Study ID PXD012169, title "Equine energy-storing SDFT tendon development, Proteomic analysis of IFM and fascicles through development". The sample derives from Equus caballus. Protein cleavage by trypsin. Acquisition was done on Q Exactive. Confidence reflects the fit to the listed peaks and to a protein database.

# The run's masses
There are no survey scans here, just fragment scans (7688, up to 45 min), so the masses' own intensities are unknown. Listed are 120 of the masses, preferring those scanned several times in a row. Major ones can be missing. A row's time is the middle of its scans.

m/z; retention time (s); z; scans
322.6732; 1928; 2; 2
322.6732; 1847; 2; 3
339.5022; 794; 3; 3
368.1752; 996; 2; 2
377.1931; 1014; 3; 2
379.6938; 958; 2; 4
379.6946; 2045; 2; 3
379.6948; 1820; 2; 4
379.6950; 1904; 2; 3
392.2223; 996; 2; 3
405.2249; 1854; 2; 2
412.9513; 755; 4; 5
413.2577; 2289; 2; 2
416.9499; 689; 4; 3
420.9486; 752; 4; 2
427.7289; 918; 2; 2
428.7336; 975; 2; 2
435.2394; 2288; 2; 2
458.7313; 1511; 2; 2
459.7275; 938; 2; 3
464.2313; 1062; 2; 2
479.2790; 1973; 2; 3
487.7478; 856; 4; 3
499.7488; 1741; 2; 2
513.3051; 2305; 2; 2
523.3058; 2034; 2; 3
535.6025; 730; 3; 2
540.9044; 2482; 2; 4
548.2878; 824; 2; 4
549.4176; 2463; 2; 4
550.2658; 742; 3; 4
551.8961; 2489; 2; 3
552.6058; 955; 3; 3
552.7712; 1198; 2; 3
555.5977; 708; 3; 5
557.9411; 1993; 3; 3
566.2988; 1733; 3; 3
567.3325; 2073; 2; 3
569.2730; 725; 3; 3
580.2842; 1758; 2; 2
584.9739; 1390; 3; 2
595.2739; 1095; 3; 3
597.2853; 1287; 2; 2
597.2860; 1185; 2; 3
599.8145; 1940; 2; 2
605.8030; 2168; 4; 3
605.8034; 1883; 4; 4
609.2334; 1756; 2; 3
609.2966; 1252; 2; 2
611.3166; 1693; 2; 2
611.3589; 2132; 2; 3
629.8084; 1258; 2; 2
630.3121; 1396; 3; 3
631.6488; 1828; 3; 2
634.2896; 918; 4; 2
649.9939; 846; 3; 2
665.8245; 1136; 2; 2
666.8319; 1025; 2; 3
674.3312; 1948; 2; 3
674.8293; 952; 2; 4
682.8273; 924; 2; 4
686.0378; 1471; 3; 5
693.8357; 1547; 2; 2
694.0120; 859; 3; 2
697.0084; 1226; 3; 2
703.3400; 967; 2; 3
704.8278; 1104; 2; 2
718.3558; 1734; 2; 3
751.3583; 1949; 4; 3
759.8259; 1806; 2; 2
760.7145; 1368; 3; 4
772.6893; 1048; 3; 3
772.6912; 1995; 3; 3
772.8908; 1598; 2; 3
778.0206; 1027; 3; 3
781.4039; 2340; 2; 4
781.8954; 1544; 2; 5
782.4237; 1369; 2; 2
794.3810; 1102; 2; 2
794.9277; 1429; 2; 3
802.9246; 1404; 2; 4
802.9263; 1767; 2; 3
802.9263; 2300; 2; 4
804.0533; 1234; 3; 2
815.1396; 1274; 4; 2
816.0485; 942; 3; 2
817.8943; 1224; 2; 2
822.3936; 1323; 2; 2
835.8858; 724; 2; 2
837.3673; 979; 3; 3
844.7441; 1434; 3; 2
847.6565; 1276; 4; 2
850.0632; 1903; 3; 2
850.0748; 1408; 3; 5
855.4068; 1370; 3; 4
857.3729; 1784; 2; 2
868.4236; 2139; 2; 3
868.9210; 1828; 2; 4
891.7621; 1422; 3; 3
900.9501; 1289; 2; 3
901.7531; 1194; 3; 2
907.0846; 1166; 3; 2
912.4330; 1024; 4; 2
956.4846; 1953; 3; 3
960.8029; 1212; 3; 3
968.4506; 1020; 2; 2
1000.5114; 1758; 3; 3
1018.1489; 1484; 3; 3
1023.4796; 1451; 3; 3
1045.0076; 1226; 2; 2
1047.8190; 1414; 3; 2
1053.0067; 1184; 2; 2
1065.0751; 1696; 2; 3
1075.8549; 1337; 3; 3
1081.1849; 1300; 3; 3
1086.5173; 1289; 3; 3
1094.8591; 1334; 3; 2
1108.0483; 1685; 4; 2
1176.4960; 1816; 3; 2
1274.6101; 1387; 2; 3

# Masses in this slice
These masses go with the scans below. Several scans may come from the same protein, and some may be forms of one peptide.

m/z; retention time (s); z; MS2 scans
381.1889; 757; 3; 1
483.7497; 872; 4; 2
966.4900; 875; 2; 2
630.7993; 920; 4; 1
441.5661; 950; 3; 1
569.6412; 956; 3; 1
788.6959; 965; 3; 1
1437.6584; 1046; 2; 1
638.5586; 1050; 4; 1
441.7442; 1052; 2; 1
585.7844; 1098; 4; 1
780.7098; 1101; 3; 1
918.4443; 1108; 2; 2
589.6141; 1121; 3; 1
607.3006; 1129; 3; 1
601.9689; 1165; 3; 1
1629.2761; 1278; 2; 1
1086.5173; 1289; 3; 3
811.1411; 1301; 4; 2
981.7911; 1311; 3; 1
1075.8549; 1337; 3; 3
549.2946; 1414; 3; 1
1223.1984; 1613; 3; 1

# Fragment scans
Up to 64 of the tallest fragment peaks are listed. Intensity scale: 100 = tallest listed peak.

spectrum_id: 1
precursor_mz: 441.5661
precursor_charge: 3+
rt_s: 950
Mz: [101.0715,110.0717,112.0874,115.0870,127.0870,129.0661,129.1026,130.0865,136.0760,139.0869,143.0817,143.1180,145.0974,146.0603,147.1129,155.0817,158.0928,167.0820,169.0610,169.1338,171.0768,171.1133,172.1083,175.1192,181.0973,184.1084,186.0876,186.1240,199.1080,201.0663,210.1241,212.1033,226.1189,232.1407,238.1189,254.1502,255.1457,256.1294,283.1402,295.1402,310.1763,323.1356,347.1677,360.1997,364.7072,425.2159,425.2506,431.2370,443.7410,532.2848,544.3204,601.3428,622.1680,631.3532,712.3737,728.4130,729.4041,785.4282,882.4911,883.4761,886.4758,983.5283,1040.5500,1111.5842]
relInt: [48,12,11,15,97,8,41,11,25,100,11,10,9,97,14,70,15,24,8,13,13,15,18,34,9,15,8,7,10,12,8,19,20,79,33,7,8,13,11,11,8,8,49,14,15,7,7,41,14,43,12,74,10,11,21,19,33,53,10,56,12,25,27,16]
Matches:
* [Carbamidomethyl]-GPAGPTGPVGKDGR | 0.65
From: Collagen type I alpha 2 chain (COL1A2, F6RTI8), if the peptide is right
Annotation: 175.1192 [y1], 232.1407 [y2], 347.1677 [y3], 532.2848 [y5], 631.3532 [y6], 728.4130 [y7], 364.7072 [y7^2], 785.4282 [y8], 886.4758 [y9], 443.7410 [y9^2], 983.5283 [y10], 1040.5500 [y11], 1111.5842 [y12], 212.1033 [b2], 283.1402 [b3], 158.0928 [y1-17], 184.1084 [a2], 255.1457 [a3], 226.1189 [internal-PAG], 238.1189 [internal-GPT-18], 254.1502 [internal-GPV], 256.1294 [internal-GPT], 112.0874 [imm. R-17]

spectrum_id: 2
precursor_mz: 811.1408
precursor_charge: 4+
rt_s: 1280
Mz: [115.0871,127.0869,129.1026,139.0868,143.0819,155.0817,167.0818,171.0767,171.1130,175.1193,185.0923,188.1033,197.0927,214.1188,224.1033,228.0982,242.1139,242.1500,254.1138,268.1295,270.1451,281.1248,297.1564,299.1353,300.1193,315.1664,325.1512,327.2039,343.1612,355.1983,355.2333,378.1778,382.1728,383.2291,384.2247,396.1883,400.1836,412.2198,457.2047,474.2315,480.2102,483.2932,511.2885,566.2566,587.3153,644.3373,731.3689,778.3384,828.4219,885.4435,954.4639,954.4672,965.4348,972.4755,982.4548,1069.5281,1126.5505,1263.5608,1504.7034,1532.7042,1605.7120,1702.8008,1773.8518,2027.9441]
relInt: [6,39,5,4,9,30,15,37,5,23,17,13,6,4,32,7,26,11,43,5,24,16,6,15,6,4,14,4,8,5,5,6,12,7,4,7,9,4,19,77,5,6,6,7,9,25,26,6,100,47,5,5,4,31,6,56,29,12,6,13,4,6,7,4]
Matches:
* GPSGPP[Oxidation]GPDGNKGEP[Oxidation]GVLGAP[Oxidation]GTAGPSGPSGLP[Oxidation]GER | 0.70
From: Collagen type I alpha 2 chain (COL1A2, F6RTI8), if the peptide is right
Annotation: 175.1193 [y1], 474.2315 [y4], 587.3153 [y5], 644.3373 [y6], 731.3689 [y7], 828.4219 [y8], 885.4435 [y9], 972.4755 [y10], 1069.5281 [y11], 1126.5505 [y12], 155.0817 [b2], 242.1139 [b3], 299.1353 [b4], 396.1883 [b5], 566.2566 [b7], 778.3384 [b9], 1263.5608 [b14], 1532.7042 [b17], 1702.8008 [b19], 1773.8518 [b20], 457.2047 [y4-17], 954.4639 [y10-18], 224.1033 [b3-18], 281.1248 [b4-18], 378.1778 [b5-18], 2027.9441 [b23-17], 127.0869 [a2], 214.1188 [a3], 1504.7034 [a17], 143.0819 [internal-P[Oxidation]G-28], 167.0818 [internal-PS-18], 171.0767 [internal-P[Oxidation]G], 171.1130 [internal-LG], 185.0923 [internal-PS], 242.1500 [internal-LGA], 268.1295 [internal-GPP[Oxidation]], 270.1451 [internal-P[Oxidation]GV], 297.1564 [internal-KGE-18], 300.1193 [internal-GEP[Oxidation]], 315.1664 [internal-KGE], 325.1512 [internal-GPP[Oxidation]G], 327.2039 [internal-GVLG], 343.1612 [internal-AP[Oxidation]GT], 355.1983 [internal-LGAP[Oxidation]], 383.2291 [internal-P[Oxidation]GVL], 400.1836 [internal-P[Oxidation]GTAG], 480.2102 [internal-PP[Oxidation]GPD], 511.2885 [internal-P[Oxidation]GVLGA]

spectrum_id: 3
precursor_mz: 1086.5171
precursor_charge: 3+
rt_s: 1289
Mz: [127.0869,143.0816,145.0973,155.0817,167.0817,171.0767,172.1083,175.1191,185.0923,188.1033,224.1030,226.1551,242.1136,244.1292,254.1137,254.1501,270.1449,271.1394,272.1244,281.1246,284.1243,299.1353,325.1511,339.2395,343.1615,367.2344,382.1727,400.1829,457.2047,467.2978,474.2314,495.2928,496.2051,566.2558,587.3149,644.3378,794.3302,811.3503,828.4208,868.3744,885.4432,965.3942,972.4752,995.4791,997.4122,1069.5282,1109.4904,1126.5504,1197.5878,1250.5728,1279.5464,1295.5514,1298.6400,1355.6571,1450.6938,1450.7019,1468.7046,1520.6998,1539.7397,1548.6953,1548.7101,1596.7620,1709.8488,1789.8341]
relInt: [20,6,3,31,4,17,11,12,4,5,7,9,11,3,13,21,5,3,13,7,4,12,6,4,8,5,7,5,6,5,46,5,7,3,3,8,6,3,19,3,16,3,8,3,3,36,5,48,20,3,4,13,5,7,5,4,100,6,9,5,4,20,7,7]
Matches:
* GPSGPP[Oxidation]GP[Oxidation]DGNKGEP[Oxidation]GVLGAP[Oxidation]GTAGPSGPSGLP[Oxidation]GER | 0.40
* GPSGP[Oxidation]P[Oxidation]GPDGNKGEP[Oxidation]GVLGAP[Oxidation]GTAGPSGPSGLP[Oxidation]GER | 0.05
From: Collagen type I alpha 2 chain (COL1A2, F6RTI8), if the peptide is right
Annotation, assuming the first: 175.1191 [y1], 474.2314 [y4], 587.3149 [y5], 644.3378 [y6], 828.4208 [y8], 885.4432 [y9], 972.4752 [y10], 1069.5282 [y11], 1126.5504 [y12], 1197.5878 [y13], 1298.6400 [y14], 1355.6571 [y15], 1468.7046 [y16], 1539.7397 [y17], 1596.7620 [y18], 1709.8488 [y19], 155.0817 [b2], 242.1136 [b3], 299.1353 [b4], 566.2558 [b7], 794.3302 [b9], 965.3942 [b11], 1279.5464 [b14], 1548.6953 [b17], 1789.8341 [b20], 457.2047 [y4-17], 1450.6938 [y16-18], 224.1030 [b3-18], 281.1246 [b4-18], 127.0869 [a2], 271.1394 [a4], 1520.6998 [a17], 143.0816 [internal-P[Oxidation]G-28], 167.0817 [internal-PS-18], 171.0767 [internal-P[Oxidation]G], 185.0923 [internal-PS], 254.1137 [internal-P[Oxidation]GT-18], 270.1449 [internal-P[Oxidation]GV], 272.1244 [internal-P[Oxidation]GT], 284.1243 [internal-P[Oxidation]GP[Oxidation]], 325.1511 [internal-GPP[Oxidation]G], 343.1615 [internal-AP[Oxidation]GT], 400.1829 [internal-P[Oxidation]GTAG], 496.2051 [internal-PP[Oxidation]GP[Oxidation]D]

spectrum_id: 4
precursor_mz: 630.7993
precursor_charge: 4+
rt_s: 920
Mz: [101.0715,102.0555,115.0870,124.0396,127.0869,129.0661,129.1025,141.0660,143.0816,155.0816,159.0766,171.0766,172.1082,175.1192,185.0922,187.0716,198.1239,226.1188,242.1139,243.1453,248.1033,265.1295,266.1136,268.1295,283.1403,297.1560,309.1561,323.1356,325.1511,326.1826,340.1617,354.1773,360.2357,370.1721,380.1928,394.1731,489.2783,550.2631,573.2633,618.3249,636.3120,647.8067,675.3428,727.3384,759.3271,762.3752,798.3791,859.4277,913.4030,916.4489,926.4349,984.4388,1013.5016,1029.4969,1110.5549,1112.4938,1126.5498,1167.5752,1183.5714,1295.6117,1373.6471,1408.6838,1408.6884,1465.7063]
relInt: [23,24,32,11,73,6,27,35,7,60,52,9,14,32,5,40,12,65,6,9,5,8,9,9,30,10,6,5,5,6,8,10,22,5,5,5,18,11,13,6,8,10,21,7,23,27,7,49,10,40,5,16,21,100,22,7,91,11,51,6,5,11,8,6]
Matches:
* GESGNKGEPGAAGPQGPP[Oxidation]GPSGEEGKR | 0.65
From: Collagen type I alpha 2 chain (COL1A2, F6RTI8), if the peptide is right
Annotation: 175.1192 [y1], 360.2357 [y3], 489.2783 [y4], 618.3249 [y5], 675.3428 [y6], 762.3752 [y7], 859.4277 [y8], 916.4489 [y9], 1029.4969 [y10], 1126.5498 [y11], 1183.5714 [y12], 1408.6838 [y14], 1465.7063 [y15], 187.0716 [b2], 573.2633 [b6], 759.3271 [b8], 913.4030 [b10], 984.4388 [b11], 1112.4938 [b13], 172.1082 [y3-17^2], 647.8067 [y13-17^2], 159.0766 [a2], 115.0870 [internal-AA-28], 127.0869 [internal-PG-28], 129.0661 [internal-GA], 143.0816 [internal-AA], 155.0816 [internal-PG], 171.0766 [internal-P[Oxidation]G], 185.0922 [internal-PS], 198.1239 [internal-PQ-28], 226.1188 [internal-PQ], 242.1139 [internal-GPS], 243.1453 [internal-NK], 268.1295 [internal-GPP[Oxidation]], 283.1403 [internal-GPQ], 297.1560 [internal-PGAA], 325.1511 [internal-GPP[Oxidation]G], 340.1617 [internal-GPQG], 354.1773 [internal-AGPQ], 380.1928 [internal-PQGP], 550.2631 [internal-PQGPP[Oxidation]G], 101.0715 [imm. Q], 102.0555 [imm. E]

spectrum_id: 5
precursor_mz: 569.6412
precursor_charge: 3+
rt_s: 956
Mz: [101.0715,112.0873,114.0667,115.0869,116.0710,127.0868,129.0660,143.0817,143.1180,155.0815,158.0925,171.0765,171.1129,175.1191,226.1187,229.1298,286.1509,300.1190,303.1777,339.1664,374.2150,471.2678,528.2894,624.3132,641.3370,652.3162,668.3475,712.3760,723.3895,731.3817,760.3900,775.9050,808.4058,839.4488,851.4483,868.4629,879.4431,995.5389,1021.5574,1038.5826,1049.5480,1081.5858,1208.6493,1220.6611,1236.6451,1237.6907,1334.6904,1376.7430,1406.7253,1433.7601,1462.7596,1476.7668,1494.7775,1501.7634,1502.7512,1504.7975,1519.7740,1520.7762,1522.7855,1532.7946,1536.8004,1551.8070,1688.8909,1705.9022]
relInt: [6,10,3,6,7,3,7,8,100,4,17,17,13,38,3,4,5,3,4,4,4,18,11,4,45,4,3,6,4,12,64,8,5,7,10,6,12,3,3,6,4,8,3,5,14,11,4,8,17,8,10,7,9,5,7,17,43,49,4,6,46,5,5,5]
Matches:
* GLP[Oxidation]GERGRVGAP[Oxidation]GPAGAR | 0.75
From: Collagen type I alpha 2 chain (COL1A2, F6RTI8), if the peptide is right
Annotation: 175.1191 [y1], 303.1777 [y3], 374.2150 [y4], 471.2678 [y5], 528.2894 [y6], 641.3370 [y7], 712.3760 [y8], 868.4629 [y10], 1081.5858 [y12], 1237.6907 [y13], 1536.8004 [y16], 171.1129 [b2], 839.4488 [b8], 995.5389 [b10], 1236.6451 [b13], 731.3817 [b16^2], 1532.7946 [b17], 158.0925 [y1-17], 229.1298 [y2-17], 286.1509 [y3-17], 624.3132 [y7-17], 1220.6611 [y13-17], 1406.7253 [y15-17], 1519.7740 [y16-17], 760.3900 [y16-17^2], 1049.5480 [b11-17], 143.1180 [a2], 1208.6493 [a13], 1504.7975 [a17], 101.0715 [internal-GA-28], 127.0868 [internal-GP-28], 129.0660 [internal-GA], 143.0817 [internal-P[Oxidation]G-28], 155.0815 [internal-GP], 171.0765 [internal-P[Oxidation]G], 226.1187 [internal-GPA], 300.1190 [internal-P[Oxidation]GE], 339.1664 [internal-AP[Oxidation]GP], 112.0873 [imm. R-17], 1520.7762 [y16-17 13C]

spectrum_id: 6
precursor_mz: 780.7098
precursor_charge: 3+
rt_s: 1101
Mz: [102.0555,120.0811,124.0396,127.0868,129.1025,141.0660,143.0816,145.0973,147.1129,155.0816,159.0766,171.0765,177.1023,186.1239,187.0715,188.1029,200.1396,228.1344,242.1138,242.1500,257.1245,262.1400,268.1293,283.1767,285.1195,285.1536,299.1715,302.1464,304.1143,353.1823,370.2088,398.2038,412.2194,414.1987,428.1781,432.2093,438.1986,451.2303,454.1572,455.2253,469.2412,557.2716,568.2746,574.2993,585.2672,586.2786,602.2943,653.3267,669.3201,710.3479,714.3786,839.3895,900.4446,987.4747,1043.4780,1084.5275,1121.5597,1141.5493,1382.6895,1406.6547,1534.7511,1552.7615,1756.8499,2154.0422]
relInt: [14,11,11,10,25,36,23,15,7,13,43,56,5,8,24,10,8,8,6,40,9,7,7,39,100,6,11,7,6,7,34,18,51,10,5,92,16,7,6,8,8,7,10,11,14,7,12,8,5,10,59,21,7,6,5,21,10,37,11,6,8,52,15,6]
Matches:
* GEP[Oxidation]GNIGFP[Oxidation]GP[Oxidation]KGPSGEPGKP[Oxidation]GDK | 0.70
From: Collagen type I alpha 2 chain (COL1A2, F6RTI8), if the peptide is right
Annotation: 147.1129 [y1], 262.1400 [y2], 432.2093 [y4], 714.3786 [y7], 900.4446 [y9], 987.4747 [y10], 1084.5275 [y11], 1141.5493 [y12], 1382.6895 [y14], 1552.7615 [y16], 1756.8499 [y18], 2154.0422 [y22], 187.0715 [b2], 129.1025 [y1-18], 414.1987 [y4-18], 1534.7511 [y16-18], 454.1572 [b5-17], 159.0766 [a2], 242.1138 [internal-GPS], 283.1767 [internal-KGP], 285.1195 [internal-P[Oxidation]GN], 285.1536 [internal-GNI], 299.1715 [internal-GP[Oxidation]K], 370.2088 [internal-KGPS], 398.2038 [internal-P[Oxidation]GNI], 412.2194 [internal-P[Oxidation]GP[Oxidation]K], 455.2253 [internal-P[Oxidation]GNIG], 469.2412 [internal-P[Oxidation]GP[Oxidation]KG], 568.2746 [internal-PGKP[Oxidation]GD], 602.2943 [internal-P[Oxidation]GNIGF], 102.0555 [imm. E], 120.0811 [imm. F]

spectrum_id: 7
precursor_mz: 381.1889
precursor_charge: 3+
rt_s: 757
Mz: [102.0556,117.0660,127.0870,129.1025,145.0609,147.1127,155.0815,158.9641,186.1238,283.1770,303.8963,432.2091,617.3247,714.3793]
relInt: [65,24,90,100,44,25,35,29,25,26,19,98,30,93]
Matches:
* GPSGEPGKP[Oxidation]GDK | 0.40
From: Collagen type I alpha 2 chain (COL1A2, F6RTI8), if the peptide is right
Annotation: 147.1127 [y1], 432.2091 [y4], 617.3247 [y6], 714.3793 [y7], 155.0815 [b2], 129.1025 [y1-18], 127.0870 [a2], 117.0660 [internal-SG-28], 145.0609 [internal-SG], 186.1238 [internal-GK], 283.1770 [internal-PGK], 102.0556 [imm. E]

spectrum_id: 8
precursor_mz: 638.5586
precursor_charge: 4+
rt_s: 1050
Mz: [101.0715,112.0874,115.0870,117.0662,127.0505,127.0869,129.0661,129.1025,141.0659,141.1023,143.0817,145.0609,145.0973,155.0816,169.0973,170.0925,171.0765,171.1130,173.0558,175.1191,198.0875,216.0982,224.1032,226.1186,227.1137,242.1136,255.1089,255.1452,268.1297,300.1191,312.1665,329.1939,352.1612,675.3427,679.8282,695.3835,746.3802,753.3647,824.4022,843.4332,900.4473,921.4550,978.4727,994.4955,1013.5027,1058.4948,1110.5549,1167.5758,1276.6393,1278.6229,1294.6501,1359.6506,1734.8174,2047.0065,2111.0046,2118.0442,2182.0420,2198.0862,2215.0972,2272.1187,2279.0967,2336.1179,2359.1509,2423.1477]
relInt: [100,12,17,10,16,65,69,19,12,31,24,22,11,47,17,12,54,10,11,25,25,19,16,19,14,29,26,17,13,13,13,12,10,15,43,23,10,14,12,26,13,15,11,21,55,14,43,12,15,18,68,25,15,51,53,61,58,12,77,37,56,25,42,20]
Matches: no reliable match

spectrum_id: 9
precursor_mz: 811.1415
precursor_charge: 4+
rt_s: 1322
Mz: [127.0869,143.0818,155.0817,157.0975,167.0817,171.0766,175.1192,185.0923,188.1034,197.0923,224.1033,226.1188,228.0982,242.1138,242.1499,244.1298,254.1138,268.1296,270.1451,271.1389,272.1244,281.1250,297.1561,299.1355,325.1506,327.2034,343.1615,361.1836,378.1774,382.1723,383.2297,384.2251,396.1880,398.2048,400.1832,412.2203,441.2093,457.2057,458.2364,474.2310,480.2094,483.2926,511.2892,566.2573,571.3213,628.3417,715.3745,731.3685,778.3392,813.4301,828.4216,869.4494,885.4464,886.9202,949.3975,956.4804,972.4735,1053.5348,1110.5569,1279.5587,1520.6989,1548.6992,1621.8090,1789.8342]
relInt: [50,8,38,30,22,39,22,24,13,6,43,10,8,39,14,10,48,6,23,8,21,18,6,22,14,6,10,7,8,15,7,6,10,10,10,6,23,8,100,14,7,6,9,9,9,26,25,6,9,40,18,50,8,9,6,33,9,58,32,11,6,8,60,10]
Matches:
* GPSGPP[Oxidation]GP[Oxidation]DGNKGEP[Oxidation]GVLGAP[Oxidation]GTAGPSGPSGLPGER | 0.60
From: Collagen type I alpha 2 chain (COL1A2, F6RTI8), if the peptide is right
Annotation: 175.1192 [y1], 361.1836 [y3], 458.2364 [y4], 571.3213 [y5], 628.3417 [y6], 715.3745 [y7], 869.4494 [y9], 956.4804 [y10], 1053.5348 [y11], 1110.5569 [y12], 155.0817 [b2], 242.1138 [b3], 299.1355 [b4], 396.1880 [b5], 566.2573 [b7], 1279.5587 [b14], 1548.6992 [b17], 1789.8342 [b20], 441.2093 [y4-17], 398.2048 [y8-17^2], 224.1033 [b3-18], 281.1250 [b4-18], 378.1774 [b5-18], 127.0869 [a2], 271.1389 [a4], 1520.6989 [a17], 143.0818 [internal-P[Oxidation]G-28], 157.0975 [internal-GV], 167.0817 [internal-PS-18], 171.0766 [internal-P[Oxidation]G], 185.0923 [internal-PS], 226.1188 [internal-AGP], 242.1499 [internal-LGA], 254.1138 [internal-P[Oxidation]GT-18], 268.1296 [internal-GPP[Oxidation]], 270.1451 [internal-P[Oxidation]GV], 272.1244 [internal-P[Oxidation]GT], 325.1506 [internal-GPP[Oxidation]G], 327.2034 [internal-GVLG], 343.1615 [internal-AP[Oxidation]GT], 383.2297 [internal-P[Oxidation]GVL], 400.1832 [internal-P[Oxidation]GTAG], 511.2892 [internal-P[Oxidation]GVLGA]

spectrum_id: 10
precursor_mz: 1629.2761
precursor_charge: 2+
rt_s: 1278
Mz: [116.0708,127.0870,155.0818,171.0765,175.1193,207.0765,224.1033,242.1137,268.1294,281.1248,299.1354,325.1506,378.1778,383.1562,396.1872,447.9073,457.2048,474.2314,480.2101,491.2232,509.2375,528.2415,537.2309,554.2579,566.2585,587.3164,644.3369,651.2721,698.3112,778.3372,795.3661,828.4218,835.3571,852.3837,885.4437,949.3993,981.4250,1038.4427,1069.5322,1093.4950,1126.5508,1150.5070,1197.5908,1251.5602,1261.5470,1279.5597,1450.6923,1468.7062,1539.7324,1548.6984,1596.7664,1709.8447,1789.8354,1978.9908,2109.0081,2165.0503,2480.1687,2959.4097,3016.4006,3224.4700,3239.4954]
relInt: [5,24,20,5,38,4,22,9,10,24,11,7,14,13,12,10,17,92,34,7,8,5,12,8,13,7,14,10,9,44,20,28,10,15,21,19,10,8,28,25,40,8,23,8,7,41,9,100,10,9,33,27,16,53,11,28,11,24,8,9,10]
Matches:
* GPSGPP[Oxidation]GP[Oxidation]DGNKGEP[Oxidation]GVLGAP[Oxidation]GTAGPSGPSGLP[Oxidation]GER | 0.35
From: Collagen type I alpha 2 chain (COL1A2, F6RTI8), if the peptide is right
Annotation: 175.1193 [y1], 474.2314 [y4], 587.3164 [y5], 644.3369 [y6], 828.4218 [y8], 885.4437 [y9], 1069.5322 [y11], 1126.5508 [y12], 1197.5908 [y13], 1468.7062 [y16], 1539.7324 [y17], 1596.7664 [y18], 1709.8447 [y19], 1978.9908 [y22], 2165.0503 [y24], 2959.4097 [y32], 155.0818 [b2], 242.1137 [b3], 299.1354 [b4], 396.1872 [b5], 509.2375 [b6], 566.2585 [b7], 1093.4950 [b12], 1150.5070 [b13], 1279.5597 [b14], 1548.6984 [b17], 1789.8354 [b20], 457.2048 [y4-17], 1450.6923 [y16-18], 224.1033 [b3-18], 281.1248 [b4-18], 378.1778 [b5-18], 491.2232 [b6-18], 1261.5470 [b14-18], 127.0870 [a2], 1251.5602 [a14], 171.0765 [internal-P[Oxidation]G], 268.1294 [internal-GPP[Oxidation]], 325.1506 [internal-GPP[Oxidation]G], 528.2415 [internal-P[Oxidation]DGNK]

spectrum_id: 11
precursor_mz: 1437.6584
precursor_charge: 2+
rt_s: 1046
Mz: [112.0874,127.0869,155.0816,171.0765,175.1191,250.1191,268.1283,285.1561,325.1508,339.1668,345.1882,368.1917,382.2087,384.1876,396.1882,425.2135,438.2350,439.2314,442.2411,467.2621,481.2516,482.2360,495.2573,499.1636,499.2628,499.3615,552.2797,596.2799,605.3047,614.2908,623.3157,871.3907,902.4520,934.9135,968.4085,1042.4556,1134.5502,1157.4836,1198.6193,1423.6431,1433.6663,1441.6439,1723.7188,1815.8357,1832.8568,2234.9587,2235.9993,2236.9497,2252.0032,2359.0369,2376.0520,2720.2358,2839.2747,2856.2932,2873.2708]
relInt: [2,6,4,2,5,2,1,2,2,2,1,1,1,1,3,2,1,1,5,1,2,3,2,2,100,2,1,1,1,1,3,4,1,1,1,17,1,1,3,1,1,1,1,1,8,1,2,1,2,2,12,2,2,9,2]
Matches:
* GPP[Oxidation]GAVGAP[Oxidation]GVNGAP[Oxidation]GEAGRDGNP[Oxidation]GSDGPP[Oxidation]GR | 0.70
From: Collagen type I alpha 2 chain (COL1A2, F6RTI8), if the peptide is right
Annotation: 175.1191 [y1], 345.1882 [y3], 442.2411 [y4], 499.2628 [y5], 614.2908 [y6], 871.3907 [y9], 1042.4556 [y11], 1157.4836 [y12], 1441.6439 [y15], 934.9135 [y20^2], 2252.0032 [y24], 2720.2358 [y30], 155.0816 [b2], 268.1283 [b3], 325.1508 [b4], 396.1882 [b5], 495.2573 [b6], 552.2797 [b7], 623.3157 [b8], 1134.5502 [b14], 1433.6663 [b17], 1832.8568 [b21], 2376.0520 [b27], 425.2135 [y4-17], 482.2360 [y5-17], 596.2799 [y6-18], 968.4085 [y10-17], 1423.6431 [y15-18], 1723.7188 [y18-17], 2234.9587 [y24-17], 250.1191 [b3-18], 605.3047 [b8-18], 1815.8357 [b21-17], 2359.0369 [b27-17], 127.0869 [a2], 368.1917 [a5], 467.2621 [a6], 171.0765 [internal-P[Oxidation]G], 285.1561 [internal-GAVG], 339.1668 [internal-PP[Oxidation]GA], 384.1876 [internal-P[Oxidation]GVN], 438.2350 [internal-PP[Oxidation]GAV], 112.0874 [imm. R-17]

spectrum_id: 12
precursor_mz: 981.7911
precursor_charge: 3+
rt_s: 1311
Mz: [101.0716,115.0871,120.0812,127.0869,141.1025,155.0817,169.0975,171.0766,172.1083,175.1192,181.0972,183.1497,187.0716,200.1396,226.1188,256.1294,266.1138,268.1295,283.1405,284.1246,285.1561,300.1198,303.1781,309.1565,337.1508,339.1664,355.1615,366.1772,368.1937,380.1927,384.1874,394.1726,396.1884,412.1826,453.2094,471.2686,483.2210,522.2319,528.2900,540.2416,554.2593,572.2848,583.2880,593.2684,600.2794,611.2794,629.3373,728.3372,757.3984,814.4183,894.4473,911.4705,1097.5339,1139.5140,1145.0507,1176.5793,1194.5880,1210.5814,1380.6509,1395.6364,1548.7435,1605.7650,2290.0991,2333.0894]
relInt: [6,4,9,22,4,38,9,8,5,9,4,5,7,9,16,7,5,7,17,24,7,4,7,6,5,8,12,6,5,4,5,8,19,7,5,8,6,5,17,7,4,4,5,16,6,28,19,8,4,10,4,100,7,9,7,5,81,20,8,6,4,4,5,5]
Matches:
* GPP[Oxidation]GASGAP[Oxidation]GPQGFQGPAGEPGEPGQTGPAGAR | 0.60
* GP[Oxidation]PGASGAP[Oxidation]GPQGFQGPAGEPGEPGQTGPAGAR | 0.05
From: Collagen type I alpha 2 chain (COL1A2, F6RTI8), if the peptide is right
Annotation, assuming the first: 175.1192 [y1], 303.1781 [y3], 471.2686 [y5], 528.2900 [y6], 629.3373 [y7], 757.3984 [y8], 814.4183 [y9], 911.4705 [y10], 1097.5339 [y12], 1194.5880 [y13], 1380.6509 [y15], 1548.7435 [y17], 1605.7650 [y18], 2333.0894 [y25], 155.0817 [b2], 268.1295 [b3], 396.1884 [b5], 483.2210 [b6], 540.2416 [b7], 611.2794 [b8], 1395.6364 [b16], 894.4473 [y10-17], 1176.5793 [y13-18], 522.2319 [b7-18], 593.2684 [b8-18], 127.0869 [a2], 368.1937 [a5], 583.2880 [a8], 141.1025 [internal-PA-28], 169.0975 [internal-PA], 171.0766 [internal-P[Oxidation]G], 187.0716 [internal-GE], 226.1188 [internal-PQ], 256.1294 [internal-TGP], 266.1138 [internal-GEP-18], 283.1405 [internal-GPQ], 284.1246 [internal-GEP], 339.1664 [internal-PP[Oxidation]GA], 355.1615 [internal-PAGE], 384.1874 [internal-PGQT], 412.1826 [internal-EPGQ], 453.2094 [internal-P[Oxidation]GPQG], 600.2794 [internal-P[Oxidation]GPQGF], 101.0716 [imm. Q], 120.0812 [imm. F]

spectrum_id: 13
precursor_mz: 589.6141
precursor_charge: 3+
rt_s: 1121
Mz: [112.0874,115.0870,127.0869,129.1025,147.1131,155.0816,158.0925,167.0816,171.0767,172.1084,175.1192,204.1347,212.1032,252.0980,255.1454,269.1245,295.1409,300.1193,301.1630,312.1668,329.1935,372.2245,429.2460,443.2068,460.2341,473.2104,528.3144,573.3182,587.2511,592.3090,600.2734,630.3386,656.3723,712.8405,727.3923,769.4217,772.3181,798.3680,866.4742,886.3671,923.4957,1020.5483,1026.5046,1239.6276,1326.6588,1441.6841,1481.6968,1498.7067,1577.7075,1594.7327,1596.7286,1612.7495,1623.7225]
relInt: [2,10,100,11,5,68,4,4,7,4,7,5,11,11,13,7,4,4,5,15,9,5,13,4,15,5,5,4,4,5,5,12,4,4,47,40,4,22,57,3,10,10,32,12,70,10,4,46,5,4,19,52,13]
Matches:
* GPNGDSGRP[Oxidation]GEPGLMGPR | 0.70
From: Collagen type I alpha 2 chain (COL1A2, F6RTI8), if the peptide is right
Annotation: 175.1192 [y1], 329.1935 [y3], 460.2341 [y4], 573.3182 [y5], 630.3386 [y6], 727.3923 [y7], 1026.5046 [y10], 1239.6276 [y12], 1326.6588 [y13], 1441.6841 [y14], 1498.7067 [y15], 1612.7495 [y16], 155.0816 [b2], 269.1245 [b3], 158.0925 [y1-17], 255.1454 [y2-17], 312.1668 [y3-17], 443.2068 [y4-17], 712.8405 [y14-17^2], 1594.7327 [y16-18], 798.3680 [y16-17^2], 252.0980 [b3-17], 127.0869 [a2], 171.0767 [internal-P[Oxidation]G], 212.1032 [internal-PN], 300.1193 [internal-P[Oxidation]GE], 301.1630 [internal-SGR], 112.0874 [imm. R-17]

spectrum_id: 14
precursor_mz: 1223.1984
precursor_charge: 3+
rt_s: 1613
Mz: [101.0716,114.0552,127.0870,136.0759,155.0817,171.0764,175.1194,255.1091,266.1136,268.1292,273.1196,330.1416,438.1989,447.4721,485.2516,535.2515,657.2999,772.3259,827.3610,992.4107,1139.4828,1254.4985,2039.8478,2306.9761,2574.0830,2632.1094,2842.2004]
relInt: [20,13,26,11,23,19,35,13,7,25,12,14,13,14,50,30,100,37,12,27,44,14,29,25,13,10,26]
Matches: no peptide assigned

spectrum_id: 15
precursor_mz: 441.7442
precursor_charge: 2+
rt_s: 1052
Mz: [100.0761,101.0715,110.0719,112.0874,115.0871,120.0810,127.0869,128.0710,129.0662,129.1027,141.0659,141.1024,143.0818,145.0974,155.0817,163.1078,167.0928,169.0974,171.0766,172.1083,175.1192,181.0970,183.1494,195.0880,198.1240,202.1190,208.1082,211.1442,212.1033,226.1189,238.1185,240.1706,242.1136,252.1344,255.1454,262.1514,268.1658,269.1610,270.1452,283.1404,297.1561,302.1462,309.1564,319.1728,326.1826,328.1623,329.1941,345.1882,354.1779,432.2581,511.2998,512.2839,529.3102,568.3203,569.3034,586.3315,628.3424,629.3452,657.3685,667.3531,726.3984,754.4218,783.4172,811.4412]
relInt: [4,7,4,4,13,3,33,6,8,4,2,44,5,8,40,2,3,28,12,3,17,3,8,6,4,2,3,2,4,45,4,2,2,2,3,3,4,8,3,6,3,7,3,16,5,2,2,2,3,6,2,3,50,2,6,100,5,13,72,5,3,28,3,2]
Matches:
* AGPAGPIGSR | 0.99
From: Collagen type I alpha 2 chain (COL1A2, F6RTI8)
Annotation: 175.1192 [y1], 262.1514 [y2], 319.1728 [y3], 432.2581 [y4], 529.3102 [y5], 586.3315 [y6], 657.3685 [y7], 754.4218 [y8], 811.4412 [y9], 129.0662 [b2], 226.1189 [b3], 297.1561 [b4], 354.1779 [b5], 302.1462 [y3-17], 511.2998 [y5-18], 512.2839 [y5-17], 568.3203 [y6-18], 569.3034 [y6-17], 208.1082 [b3-18], 101.0715 [a2], 198.1240 [a3], 269.1610 [a4], 326.1826 [a5], 127.0869 [internal-GP-28], 141.1024 [internal-PA-28], 155.0817 [internal-GP], 169.0974 [internal-PA], 183.1494 [internal-PI-28], 211.1442 [internal-PI], 268.1658 [internal-GPI], 283.1404 [internal-GPAG], 112.0874 [imm. R-17]

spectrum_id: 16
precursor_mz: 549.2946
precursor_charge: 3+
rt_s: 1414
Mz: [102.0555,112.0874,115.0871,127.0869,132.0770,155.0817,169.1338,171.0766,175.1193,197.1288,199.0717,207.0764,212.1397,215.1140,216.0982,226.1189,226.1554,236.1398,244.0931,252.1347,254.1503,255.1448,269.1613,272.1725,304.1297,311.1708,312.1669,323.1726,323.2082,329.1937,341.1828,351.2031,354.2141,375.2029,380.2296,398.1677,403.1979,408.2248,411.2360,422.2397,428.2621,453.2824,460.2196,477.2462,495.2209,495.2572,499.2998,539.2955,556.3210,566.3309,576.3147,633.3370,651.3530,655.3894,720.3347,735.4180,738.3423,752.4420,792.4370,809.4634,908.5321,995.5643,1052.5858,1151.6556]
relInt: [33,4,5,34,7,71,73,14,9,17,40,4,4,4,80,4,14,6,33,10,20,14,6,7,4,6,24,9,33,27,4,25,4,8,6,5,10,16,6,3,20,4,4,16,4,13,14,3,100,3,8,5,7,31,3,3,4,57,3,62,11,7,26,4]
Matches:
* [Carbamidomethyl]-GEPGPVGSVGPVGAVGPR | 0.75
From: Collagen type I alpha 2 chain (COL1A2, F6RTI8), if the peptide is right
Annotation: 175.1193 [y1], 272.1725 [y2], 329.1937 [y3], 428.2621 [y4], 499.2998 [y5], 556.3210 [y6], 655.3894 [y7], 752.4420 [y8], 809.4634 [y9], 908.5321 [y10], 995.5643 [y11], 1052.5858 [y12], 1151.6556 [y13], 244.0931 [b2], 398.1677 [b4], 495.2209 [b5], 738.3423 [b8], 255.1448 [y2-17], 312.1669 [y3-17], 411.2360 [y4-17], 539.2955 [y6-17], 735.4180 [y8-17], 792.4370 [y9-17], 720.3347 [b8-18], 216.0982 [a2], 127.0869 [internal-PG-28], 155.0817 [internal-PG], 169.1338 [internal-PV-28], 197.1288 [internal-PV], 252.1347 [internal-PGP], 254.1503 [internal-GPV], 311.1708 [internal-GPVG], 341.1828 [internal-PVGS], 351.2031 [internal-PGPV], 408.2248 [internal-PGPVG], 495.2572 [internal-PGPVGS], 102.0555 [imm. E], 112.0874 [imm. R-17]

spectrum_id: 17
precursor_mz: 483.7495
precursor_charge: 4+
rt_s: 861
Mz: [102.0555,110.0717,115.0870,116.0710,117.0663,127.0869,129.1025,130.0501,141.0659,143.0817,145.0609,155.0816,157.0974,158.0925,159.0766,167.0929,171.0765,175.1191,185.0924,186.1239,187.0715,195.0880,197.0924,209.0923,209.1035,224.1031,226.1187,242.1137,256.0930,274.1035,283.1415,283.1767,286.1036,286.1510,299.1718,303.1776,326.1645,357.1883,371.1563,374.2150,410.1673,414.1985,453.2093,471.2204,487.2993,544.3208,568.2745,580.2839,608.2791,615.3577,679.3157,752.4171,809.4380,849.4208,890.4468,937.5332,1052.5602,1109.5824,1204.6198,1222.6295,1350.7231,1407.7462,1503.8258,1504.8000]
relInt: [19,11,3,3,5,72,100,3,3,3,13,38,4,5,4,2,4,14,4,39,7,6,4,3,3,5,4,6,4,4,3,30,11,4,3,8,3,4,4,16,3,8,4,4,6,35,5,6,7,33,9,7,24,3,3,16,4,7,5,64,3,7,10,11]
Matches:
* GPSGEPGKP[Oxidation]GDKGHAGLAGAR | 0.90
From: Collagen type I alpha 2 chain (COL1A2, F6RTI8)
Annotation: 175.1191 [y1], 303.1776 [y3], 374.2150 [y4], 487.2993 [y5], 544.3208 [y6], 615.3577 [y7], 752.4171 [y8], 809.4380 [y9], 937.5332 [y10], 1052.5602 [y11], 1109.5824 [y12], 1222.6295 [y13], 1350.7231 [y14], 1407.7462 [y15], 1504.8000 [y16], 155.0816 [b2], 242.1137 [b3], 158.0925 [y1-17], 286.1510 [y3-17], 357.1883 [y4-17], 1204.6198 [y13-18], 224.1031 [b3-18], 410.1673 [b5-18], 127.0869 [a2], 117.0663 [internal-SG-28], 143.0817 [internal-P[Oxidation]G-28], 145.0609 [internal-SG], 157.0974 [internal-PS-28], 159.0766 [internal-GE-28], 167.0929 [internal-GH-28], 171.0765 [internal-P[Oxidation]G], 185.0924 [internal-PS], 186.1239 [internal-GK], 187.0715 [internal-GE], 195.0880 [internal-GH], 209.1035 [internal-HA], 256.0930 [internal-SGE-18], 274.1035 [internal-SGE], 283.1767 [internal-PGK], 286.1036 [internal-P[Oxidation]GD], 299.1718 [internal-GKP[Oxidation]], 371.1563 [internal-PSGE], 414.1985 [internal-KP[Oxidation]GD], 471.2204 [internal-P[Oxidation]GDKG], 568.2745 [internal-PGKP[Oxidation]GD], 608.2791 [internal-P[Oxidation]GDKGH], 102.0555 [imm. E], 110.0717 [imm. H]

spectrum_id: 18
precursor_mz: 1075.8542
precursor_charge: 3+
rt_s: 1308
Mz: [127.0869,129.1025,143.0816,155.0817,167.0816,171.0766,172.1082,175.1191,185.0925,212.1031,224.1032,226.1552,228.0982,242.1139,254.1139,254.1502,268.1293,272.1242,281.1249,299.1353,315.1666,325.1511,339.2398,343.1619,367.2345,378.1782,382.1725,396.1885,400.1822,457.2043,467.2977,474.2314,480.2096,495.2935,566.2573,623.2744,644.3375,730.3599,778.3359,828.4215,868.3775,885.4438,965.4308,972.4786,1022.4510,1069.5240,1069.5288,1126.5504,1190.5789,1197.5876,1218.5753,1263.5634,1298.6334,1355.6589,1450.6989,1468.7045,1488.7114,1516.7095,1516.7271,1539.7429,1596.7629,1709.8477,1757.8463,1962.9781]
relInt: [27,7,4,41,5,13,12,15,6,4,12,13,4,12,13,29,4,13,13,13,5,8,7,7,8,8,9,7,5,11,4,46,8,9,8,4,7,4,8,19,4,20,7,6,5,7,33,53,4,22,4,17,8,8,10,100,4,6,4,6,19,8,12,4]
Matches:
* GPSGPP[Oxidation]GPDGNKGEPGVLGAP[Oxidation]GTAGPSGPSGLP[Oxidation]GER | 0.70
From: Collagen type I alpha 2 chain (COL1A2, F6RTI8), if the peptide is right
Annotation: 175.1191 [y1], 474.2314 [y4], 644.3375 [y6], 828.4215 [y8], 885.4438 [y9], 972.4786 [y10], 1069.5288 [y11], 1126.5504 [y12], 1197.5876 [y13], 1298.6334 [y14], 1355.6589 [y15], 1468.7045 [y16], 1539.7429 [y17], 1596.7629 [y18], 1709.8477 [y19], 1962.9781 [y22], 155.0817 [b2], 242.1139 [b3], 299.1353 [b4], 396.1885 [b5], 566.2573 [b7], 778.3359 [b9], 1263.5634 [b14], 1516.7095 [b17], 1757.8463 [b20], 457.2043 [y4-17], 1450.6989 [y16-18], 224.1032 [b3-18], 281.1249 [b4-18], 378.1782 [b5-18], 623.2744 [b14-18^2], 127.0869 [a2], 1488.7114 [a17], 143.0816 [internal-P[Oxidation]G-28], 167.0816 [internal-PS-18], 171.0766 [internal-P[Oxidation]G], 185.0925 [internal-PS], 254.1139 [internal-P[Oxidation]GT-18], 254.1502 [internal-PGV], 268.1293 [internal-GPP[Oxidation]], 272.1242 [internal-P[Oxidation]GT], 315.1666 [internal-KGE], 325.1511 [internal-GPP[Oxidation]G], 343.1619 [internal-AP[Oxidation]GT], 367.2345 [internal-PGVL], 400.1822 [internal-P[Oxidation]GTAG], 480.2096 [internal-PP[Oxidation]GPD], 495.2935 [internal-PGVLGA]

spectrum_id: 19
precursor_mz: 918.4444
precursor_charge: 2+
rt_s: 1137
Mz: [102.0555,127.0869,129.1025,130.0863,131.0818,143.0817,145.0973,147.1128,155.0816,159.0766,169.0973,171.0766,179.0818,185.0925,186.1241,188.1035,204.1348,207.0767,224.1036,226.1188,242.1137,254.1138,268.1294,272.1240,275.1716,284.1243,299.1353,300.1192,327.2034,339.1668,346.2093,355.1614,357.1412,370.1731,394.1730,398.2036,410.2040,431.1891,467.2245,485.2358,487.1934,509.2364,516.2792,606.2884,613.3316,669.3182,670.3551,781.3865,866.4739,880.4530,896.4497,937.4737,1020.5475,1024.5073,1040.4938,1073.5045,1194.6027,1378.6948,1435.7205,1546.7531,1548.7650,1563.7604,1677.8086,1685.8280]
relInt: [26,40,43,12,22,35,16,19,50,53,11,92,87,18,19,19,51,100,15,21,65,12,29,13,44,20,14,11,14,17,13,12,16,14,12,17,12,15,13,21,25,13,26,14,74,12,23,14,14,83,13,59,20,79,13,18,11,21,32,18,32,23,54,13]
Matches:
* TGP[Oxidation]P[Oxidation]GP[Oxidation]SGISGPP[Oxidation]GPP[Oxidation]GAAGK | 0.70
From: Collagen type I alpha 2 chain (COL1A2, F6RTI8), if the peptide is right
Annotation: 147.1128 [y1], 204.1348 [y2], 275.1716 [y3], 346.2093 [y4], 516.2792 [y6], 613.3316 [y7], 670.3551 [y8], 880.4530 [y10], 937.4737 [y11], 1024.5073 [y12], 1194.6027 [y14], 1677.8086 [y19], 159.0766 [b2], 272.1240 [b3], 129.1025 [y1-18], 130.0863 [y1-17], 186.1241 [y2-18], 1546.7531 [y18-18], 254.1138 [b3-18], 131.0818 [a2], 224.1036 [internal-SGP-18], 242.1137 [internal-SGP], 268.1294 [internal-GPP[Oxidation]], 284.1243 [internal-GP[Oxidation]P[Oxidation]], 339.1668 [internal-PP[Oxidation]GA], 355.1614 [internal-SGPP[Oxidation]], 370.1731 [internal-P[Oxidation]GAAG], 410.2040 [internal-PP[Oxidation]GAA], 467.2245 [internal-PP[Oxidation]GAAG], 509.2364 [internal-P[Oxidation]GPP[Oxidation]GA]

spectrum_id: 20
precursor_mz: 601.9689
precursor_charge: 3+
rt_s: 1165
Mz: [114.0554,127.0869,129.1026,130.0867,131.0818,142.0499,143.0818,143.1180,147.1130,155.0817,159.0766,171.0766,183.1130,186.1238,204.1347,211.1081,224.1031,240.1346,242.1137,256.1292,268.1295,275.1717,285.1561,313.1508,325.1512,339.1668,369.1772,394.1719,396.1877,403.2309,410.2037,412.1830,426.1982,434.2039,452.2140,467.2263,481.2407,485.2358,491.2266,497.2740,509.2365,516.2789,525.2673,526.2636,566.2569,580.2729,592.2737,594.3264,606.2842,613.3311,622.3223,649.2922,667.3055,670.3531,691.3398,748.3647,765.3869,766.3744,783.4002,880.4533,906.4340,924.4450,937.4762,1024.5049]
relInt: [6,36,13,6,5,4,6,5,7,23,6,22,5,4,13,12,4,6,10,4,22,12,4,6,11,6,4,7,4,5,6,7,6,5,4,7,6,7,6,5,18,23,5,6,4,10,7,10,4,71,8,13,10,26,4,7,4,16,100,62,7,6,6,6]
Matches:
* TGPP[Oxidation]GPSGISGPP[Oxidation]GPP[Oxidation]GAAGK | 0.70
From: Collagen type I alpha 2 chain (COL1A2, F6RTI8), if the peptide is right
Annotation: 147.1130 [y1], 204.1347 [y2], 275.1717 [y3], 403.2309 [y5], 516.2789 [y6], 613.3311 [y7], 670.3531 [y8], 783.4002 [y9], 880.4533 [y10], 937.4762 [y11], 1024.5049 [y12], 159.0766 [b2], 256.1292 [b3], 369.1772 [b4], 426.1982 [b5], 667.3055 [b8], 924.4450 [b11], 129.1026 [y1-18], 130.0867 [y1-17], 186.1238 [y2-18], 766.3744 [y9-17], 592.2737 [b7-18], 649.2922 [b8-18], 906.4340 [b11-18], 131.0818 [a2], 127.0869 [internal-GP-28], 143.0818 [internal-AA], 155.0817 [internal-GP], 171.0766 [internal-P[Oxidation]G], 183.1130 [internal-PP[Oxidation]-28], 211.1081 [internal-PP[Oxidation]], 224.1031 [internal-GPS-18], 242.1137 [internal-GPS], 268.1295 [internal-GPP[Oxidation]], 313.1508 [internal-P[Oxidation]GAA], 325.1512 [internal-GPP[Oxidation]G], 339.1668 [internal-PP[Oxidation]GA], 410.2037 [internal-PP[Oxidation]GAA], 412.1830 [internal-P[Oxidation]GPSG], 452.2140 [internal-PP[Oxidation]GPS], 467.2263 [internal-PP[Oxidation]GAAG], 509.2365 [internal-PP[Oxidation]GPSG], 525.2673 [internal-P[Oxidation]GPSGI]

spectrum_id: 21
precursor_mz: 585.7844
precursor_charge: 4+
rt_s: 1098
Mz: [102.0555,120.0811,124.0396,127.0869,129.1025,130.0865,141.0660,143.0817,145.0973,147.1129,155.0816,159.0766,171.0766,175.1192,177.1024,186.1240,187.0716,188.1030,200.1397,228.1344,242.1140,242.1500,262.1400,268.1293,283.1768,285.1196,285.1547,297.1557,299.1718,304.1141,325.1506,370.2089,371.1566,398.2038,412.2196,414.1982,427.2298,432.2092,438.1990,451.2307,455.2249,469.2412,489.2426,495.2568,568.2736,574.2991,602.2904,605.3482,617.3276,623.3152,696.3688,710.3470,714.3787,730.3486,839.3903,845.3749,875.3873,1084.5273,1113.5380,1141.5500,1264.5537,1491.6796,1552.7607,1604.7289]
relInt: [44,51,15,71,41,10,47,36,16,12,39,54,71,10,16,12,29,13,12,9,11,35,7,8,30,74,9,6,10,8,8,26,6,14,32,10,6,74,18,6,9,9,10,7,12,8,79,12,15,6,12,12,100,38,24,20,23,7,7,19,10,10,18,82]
Matches: none found

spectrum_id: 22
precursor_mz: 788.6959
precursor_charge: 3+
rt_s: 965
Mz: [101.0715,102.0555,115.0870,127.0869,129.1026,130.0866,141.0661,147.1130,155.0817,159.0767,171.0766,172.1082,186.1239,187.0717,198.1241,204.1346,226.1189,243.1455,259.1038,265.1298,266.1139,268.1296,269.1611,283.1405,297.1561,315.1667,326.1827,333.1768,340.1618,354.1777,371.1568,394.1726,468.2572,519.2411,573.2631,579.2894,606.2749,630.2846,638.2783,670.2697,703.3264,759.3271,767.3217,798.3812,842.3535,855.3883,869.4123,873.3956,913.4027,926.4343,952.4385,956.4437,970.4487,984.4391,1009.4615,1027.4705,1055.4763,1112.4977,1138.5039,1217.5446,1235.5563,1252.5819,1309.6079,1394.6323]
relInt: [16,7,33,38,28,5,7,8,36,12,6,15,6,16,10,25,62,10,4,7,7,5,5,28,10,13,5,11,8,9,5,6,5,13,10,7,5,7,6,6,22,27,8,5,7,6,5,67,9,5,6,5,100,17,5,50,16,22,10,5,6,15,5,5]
Matches:
* GESGNKGEPGAAGPQGPP[Oxidation]GPSGEEGK | 0.75
From: Collagen type I alpha 2 chain (COL1A2, F6RTI8), if the peptide is right
Annotation: 147.1130 [y1], 204.1346 [y2], 333.1768 [y3], 519.2411 [y5], 606.2749 [y6], 703.3264 [y7], 873.3956 [y9], 970.4487 [y10], 1027.4705 [y11], 1252.5819 [y13], 1309.6079 [y14], 187.0717 [b2], 573.2631 [b6], 630.2846 [b7], 759.3271 [b8], 913.4027 [b10], 984.4391 [b11], 1055.4763 [b12], 1112.4977 [b13], 1394.6323 [b16], 129.1026 [y1-18], 130.0866 [y1-17], 186.1239 [y2-18], 315.1667 [y3-18], 855.3883 [y9-18], 952.4385 [y10-18], 1009.4615 [y11-18], 1138.5039 [y12-17], 1235.5563 [y13-17], 159.0767 [a2], 956.4437 [a11], 127.0869 [internal-PG-28], 155.0817 [internal-PG], 171.0766 [internal-P[Oxidation]G], 198.1241 [internal-PQ-28], 226.1189 [internal-PQ], 243.1455 [internal-NK], 259.1038 [internal-SGN], 268.1296 [internal-GPP[Oxidation]], 283.1405 [internal-GPQ], 297.1561 [internal-PGAA], 340.1618 [internal-GPQG], 354.1777 [internal-AGPQ], 371.1568 [internal-PSGE], 101.0715 [imm. Q], 102.0555 [imm. E]

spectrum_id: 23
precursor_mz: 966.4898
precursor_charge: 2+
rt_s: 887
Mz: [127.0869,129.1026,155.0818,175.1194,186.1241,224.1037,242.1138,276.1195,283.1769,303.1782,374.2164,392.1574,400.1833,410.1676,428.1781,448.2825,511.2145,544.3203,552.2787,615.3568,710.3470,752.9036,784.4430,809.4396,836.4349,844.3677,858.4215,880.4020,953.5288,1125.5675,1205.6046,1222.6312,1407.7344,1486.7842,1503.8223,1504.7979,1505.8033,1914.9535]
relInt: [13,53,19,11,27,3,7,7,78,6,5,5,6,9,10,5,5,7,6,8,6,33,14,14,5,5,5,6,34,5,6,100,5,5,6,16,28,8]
The same neutral mass as scan 17, in a different charge state and at about the same time. The peaks in common include that scan's y3, y4, y6, y7, y9, y13, y15 and y16.
Matches:
* GPSGEPGKP[Oxidation]GDKGHAGLAGAR | 0.70
From: Collagen type I alpha 2 chain (COL1A2, F6RTI8), if the peptide is right
Annotation: 175.1194 [y1], 303.1782 [y3], 374.2164 [y4], 544.3203 [y6], 615.3568 [y7], 809.4396 [y9], 1222.6312 [y13], 1407.7344 [y15], 1504.7979 [y16], 752.9036 [y16^2], 155.0818 [b2], 242.1138 [b3], 428.1781 [b5], 710.3470 [b8], 1205.6046 [y13-17], 1486.7842 [y16-18], 224.1037 [b3-18], 410.1676 [b5-18], 127.0869 [a2], 400.1833 [a5], 186.1241 [internal-GK], 283.1769 [internal-PGK], 1505.8033 [y16 13C]

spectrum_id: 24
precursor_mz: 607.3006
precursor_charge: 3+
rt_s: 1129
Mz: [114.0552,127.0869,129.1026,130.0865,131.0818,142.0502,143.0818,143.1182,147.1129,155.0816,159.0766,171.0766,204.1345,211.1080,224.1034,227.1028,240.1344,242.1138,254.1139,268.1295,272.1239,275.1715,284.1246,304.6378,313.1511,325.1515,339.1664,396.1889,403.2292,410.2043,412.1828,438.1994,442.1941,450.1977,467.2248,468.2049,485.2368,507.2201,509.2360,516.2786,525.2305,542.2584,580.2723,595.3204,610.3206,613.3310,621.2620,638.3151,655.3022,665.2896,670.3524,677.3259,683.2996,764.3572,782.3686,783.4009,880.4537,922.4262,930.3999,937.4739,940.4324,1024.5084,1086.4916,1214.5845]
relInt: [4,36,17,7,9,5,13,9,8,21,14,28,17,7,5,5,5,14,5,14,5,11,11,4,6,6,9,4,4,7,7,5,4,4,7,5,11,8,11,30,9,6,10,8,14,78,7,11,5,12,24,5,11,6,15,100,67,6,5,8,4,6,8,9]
Matches:
* TGP[Oxidation]P[Oxidation]GPSGISGPP[Oxidation]GPP[Oxidation]GAAGK | 0.75
From: Collagen type I alpha 2 chain (COL1A2, F6RTI8), if the peptide is right
Annotation: 147.1129 [y1], 204.1345 [y2], 275.1715 [y3], 403.2292 [y5], 516.2786 [y6], 613.3310 [y7], 670.3524 [y8], 783.4009 [y9], 880.4537 [y10], 937.4739 [y11], 1024.5084 [y12], 159.0766 [b2], 272.1239 [b3], 442.1941 [b5], 683.2996 [b8], 940.4324 [b11], 129.1026 [y1-18], 130.0865 [y1-17], 254.1139 [b3-18], 665.2896 [b8-18], 922.4262 [b11-18], 131.0818 [a2], 655.3022 [a8], 127.0869 [internal-GP-28], 143.0818 [internal-AA], 155.0816 [internal-GP], 171.0766 [internal-GP[Oxidation]], 211.1080 [internal-PP[Oxidation]], 224.1034 [internal-GPS-18], 227.1028 [internal-P[Oxidation]P[Oxidation]], 242.1138 [internal-GPS], 268.1295 [internal-P[Oxidation]GP], 284.1246 [internal-GP[Oxidation]P[Oxidation]], 313.1511 [internal-P[Oxidation]GAA], 325.1515 [internal-GPP[Oxidation]G], 339.1664 [internal-PP[Oxidation]GA], 410.2043 [internal-PP[Oxidation]GAA], 412.1828 [internal-P[Oxidation]GPSG], 438.1994 [internal-P[Oxidation]GPP[Oxidation]G], 467.2248 [internal-PP[Oxidation]GAAG], 509.2360 [internal-P[Oxidation]GPP[Oxidation]GA], 525.2305 [internal-P[Oxidation]P[Oxidation]GPSG]

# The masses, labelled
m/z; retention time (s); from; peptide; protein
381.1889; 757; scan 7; GPSGEPGKP[Oxidation]GDK (only a guess); COL1A2, if the peptide is right
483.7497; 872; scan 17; GPSGEPGKP[Oxidation]GDKGHAGLAGAR; COL1A2
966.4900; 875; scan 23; GPSGEPGKP[Oxidation]GDKGHAGLAGAR (uncertain); COL1A2, if the peptide is right
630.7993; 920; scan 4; GESGNKGEPGAAGPQGPP[Oxidation]GPSGEEGKR (uncertain); COL1A2, if the peptide is right
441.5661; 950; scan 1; [Carbamidomethyl]-GPAGPTGPVGKDGR (uncertain); COL1A2, if the peptide is right
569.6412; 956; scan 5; GLP[Oxidation]GERGRVGAP[Oxidation]GPAGAR (uncertain); COL1A2, if the peptide is right
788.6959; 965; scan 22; GESGNKGEPGAAGPQGPP[Oxidation]GPSGEEGK (uncertain); COL1A2, if the peptide is right
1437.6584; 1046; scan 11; GPP[Oxidation]GAVGAP[Oxidation]GVNGAP[Oxidation]GEAGRDGNP[Oxidation]GSDGPP[Oxidation]GR (uncertain); COL1A2, if the peptide is right
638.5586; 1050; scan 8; not assigned; -
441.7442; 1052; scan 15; AGPAGPIGSR; COL1A2
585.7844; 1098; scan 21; not assigned; -
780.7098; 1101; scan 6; GEP[Oxidation]GNIGFP[Oxidation]GP[Oxidation]KGPSGEPGKP[Oxidation]GDK (uncertain); COL1A2, if the peptide is right
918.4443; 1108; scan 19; TGP[Oxidation]P[Oxidation]GP[Oxidation]SGISGPP[Oxidation]GPP[Oxidation]GAAGK (uncertain); COL1A2, if the peptide is right
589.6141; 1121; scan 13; GPNGDSGRP[Oxidation]GEPGLMGPR (uncertain); COL1A2, if the peptide is right
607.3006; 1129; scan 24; TGP[Oxidation]P[Oxidation]GPSGISGPP[Oxidation]GPP[Oxidation]GAAGK (uncertain); COL1A2, if the peptide is right
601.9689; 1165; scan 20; TGPP[Oxidation]GPSGISGPP[Oxidation]GPP[Oxidation]GAAGK (uncertain); COL1A2, if the peptide is right
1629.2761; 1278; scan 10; GPSGPP[Oxidation]GP[Oxidation]DGNKGEP[Oxidation]GVLGAP[Oxidation]GTAGPSGPSGLP[Oxidation]GER (only a guess); COL1A2, if the peptide is right
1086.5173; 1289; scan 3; GPSGPP[Oxidation]GP[Oxidation]DGNKGEP[Oxidation]GVLGAP[Oxidation]GTAGPSGPSGLP[Oxidation]GER (only a guess); COL1A2, if the peptide is right
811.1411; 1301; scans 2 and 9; GPSGPP[Oxidation]GPDGNKGEP[Oxidation]GVLGAP[Oxidation]GTAGPSGPSGLP[Oxidation]GER (uncertain); COL1A2, if the peptide is right
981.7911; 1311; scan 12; GPP[Oxidation]GASGAP[Oxidation]GPQGFQGPAGEPGEPGQTGPAGAR (uncertain); COL1A2, if the peptide is right
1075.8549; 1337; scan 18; GPSGPP[Oxidation]GPDGNKGEPGVLGAP[Oxidation]GTAGPSGPSGLP[Oxidation]GER (uncertain); COL1A2, if the peptide is right
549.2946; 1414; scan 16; [Carbamidomethyl]-GEPGPVGSVGPVGAVGPR (uncertain); COL1A2, if the peptide is right
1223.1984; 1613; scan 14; not assigned; -

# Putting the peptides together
- Scans 15 and 17: 2 peptides of Collagen type I alpha 2 chain (COL1A2, F6RTI8). These scans cover residues 497-517 and 598-607 of its 1364 residues. Scans 1, 2, 3, 4, 5, 6, 7, 9, 10, 11, 12, 13, 16, 18, 19, 20, 22, 23 and 24 may belong here too.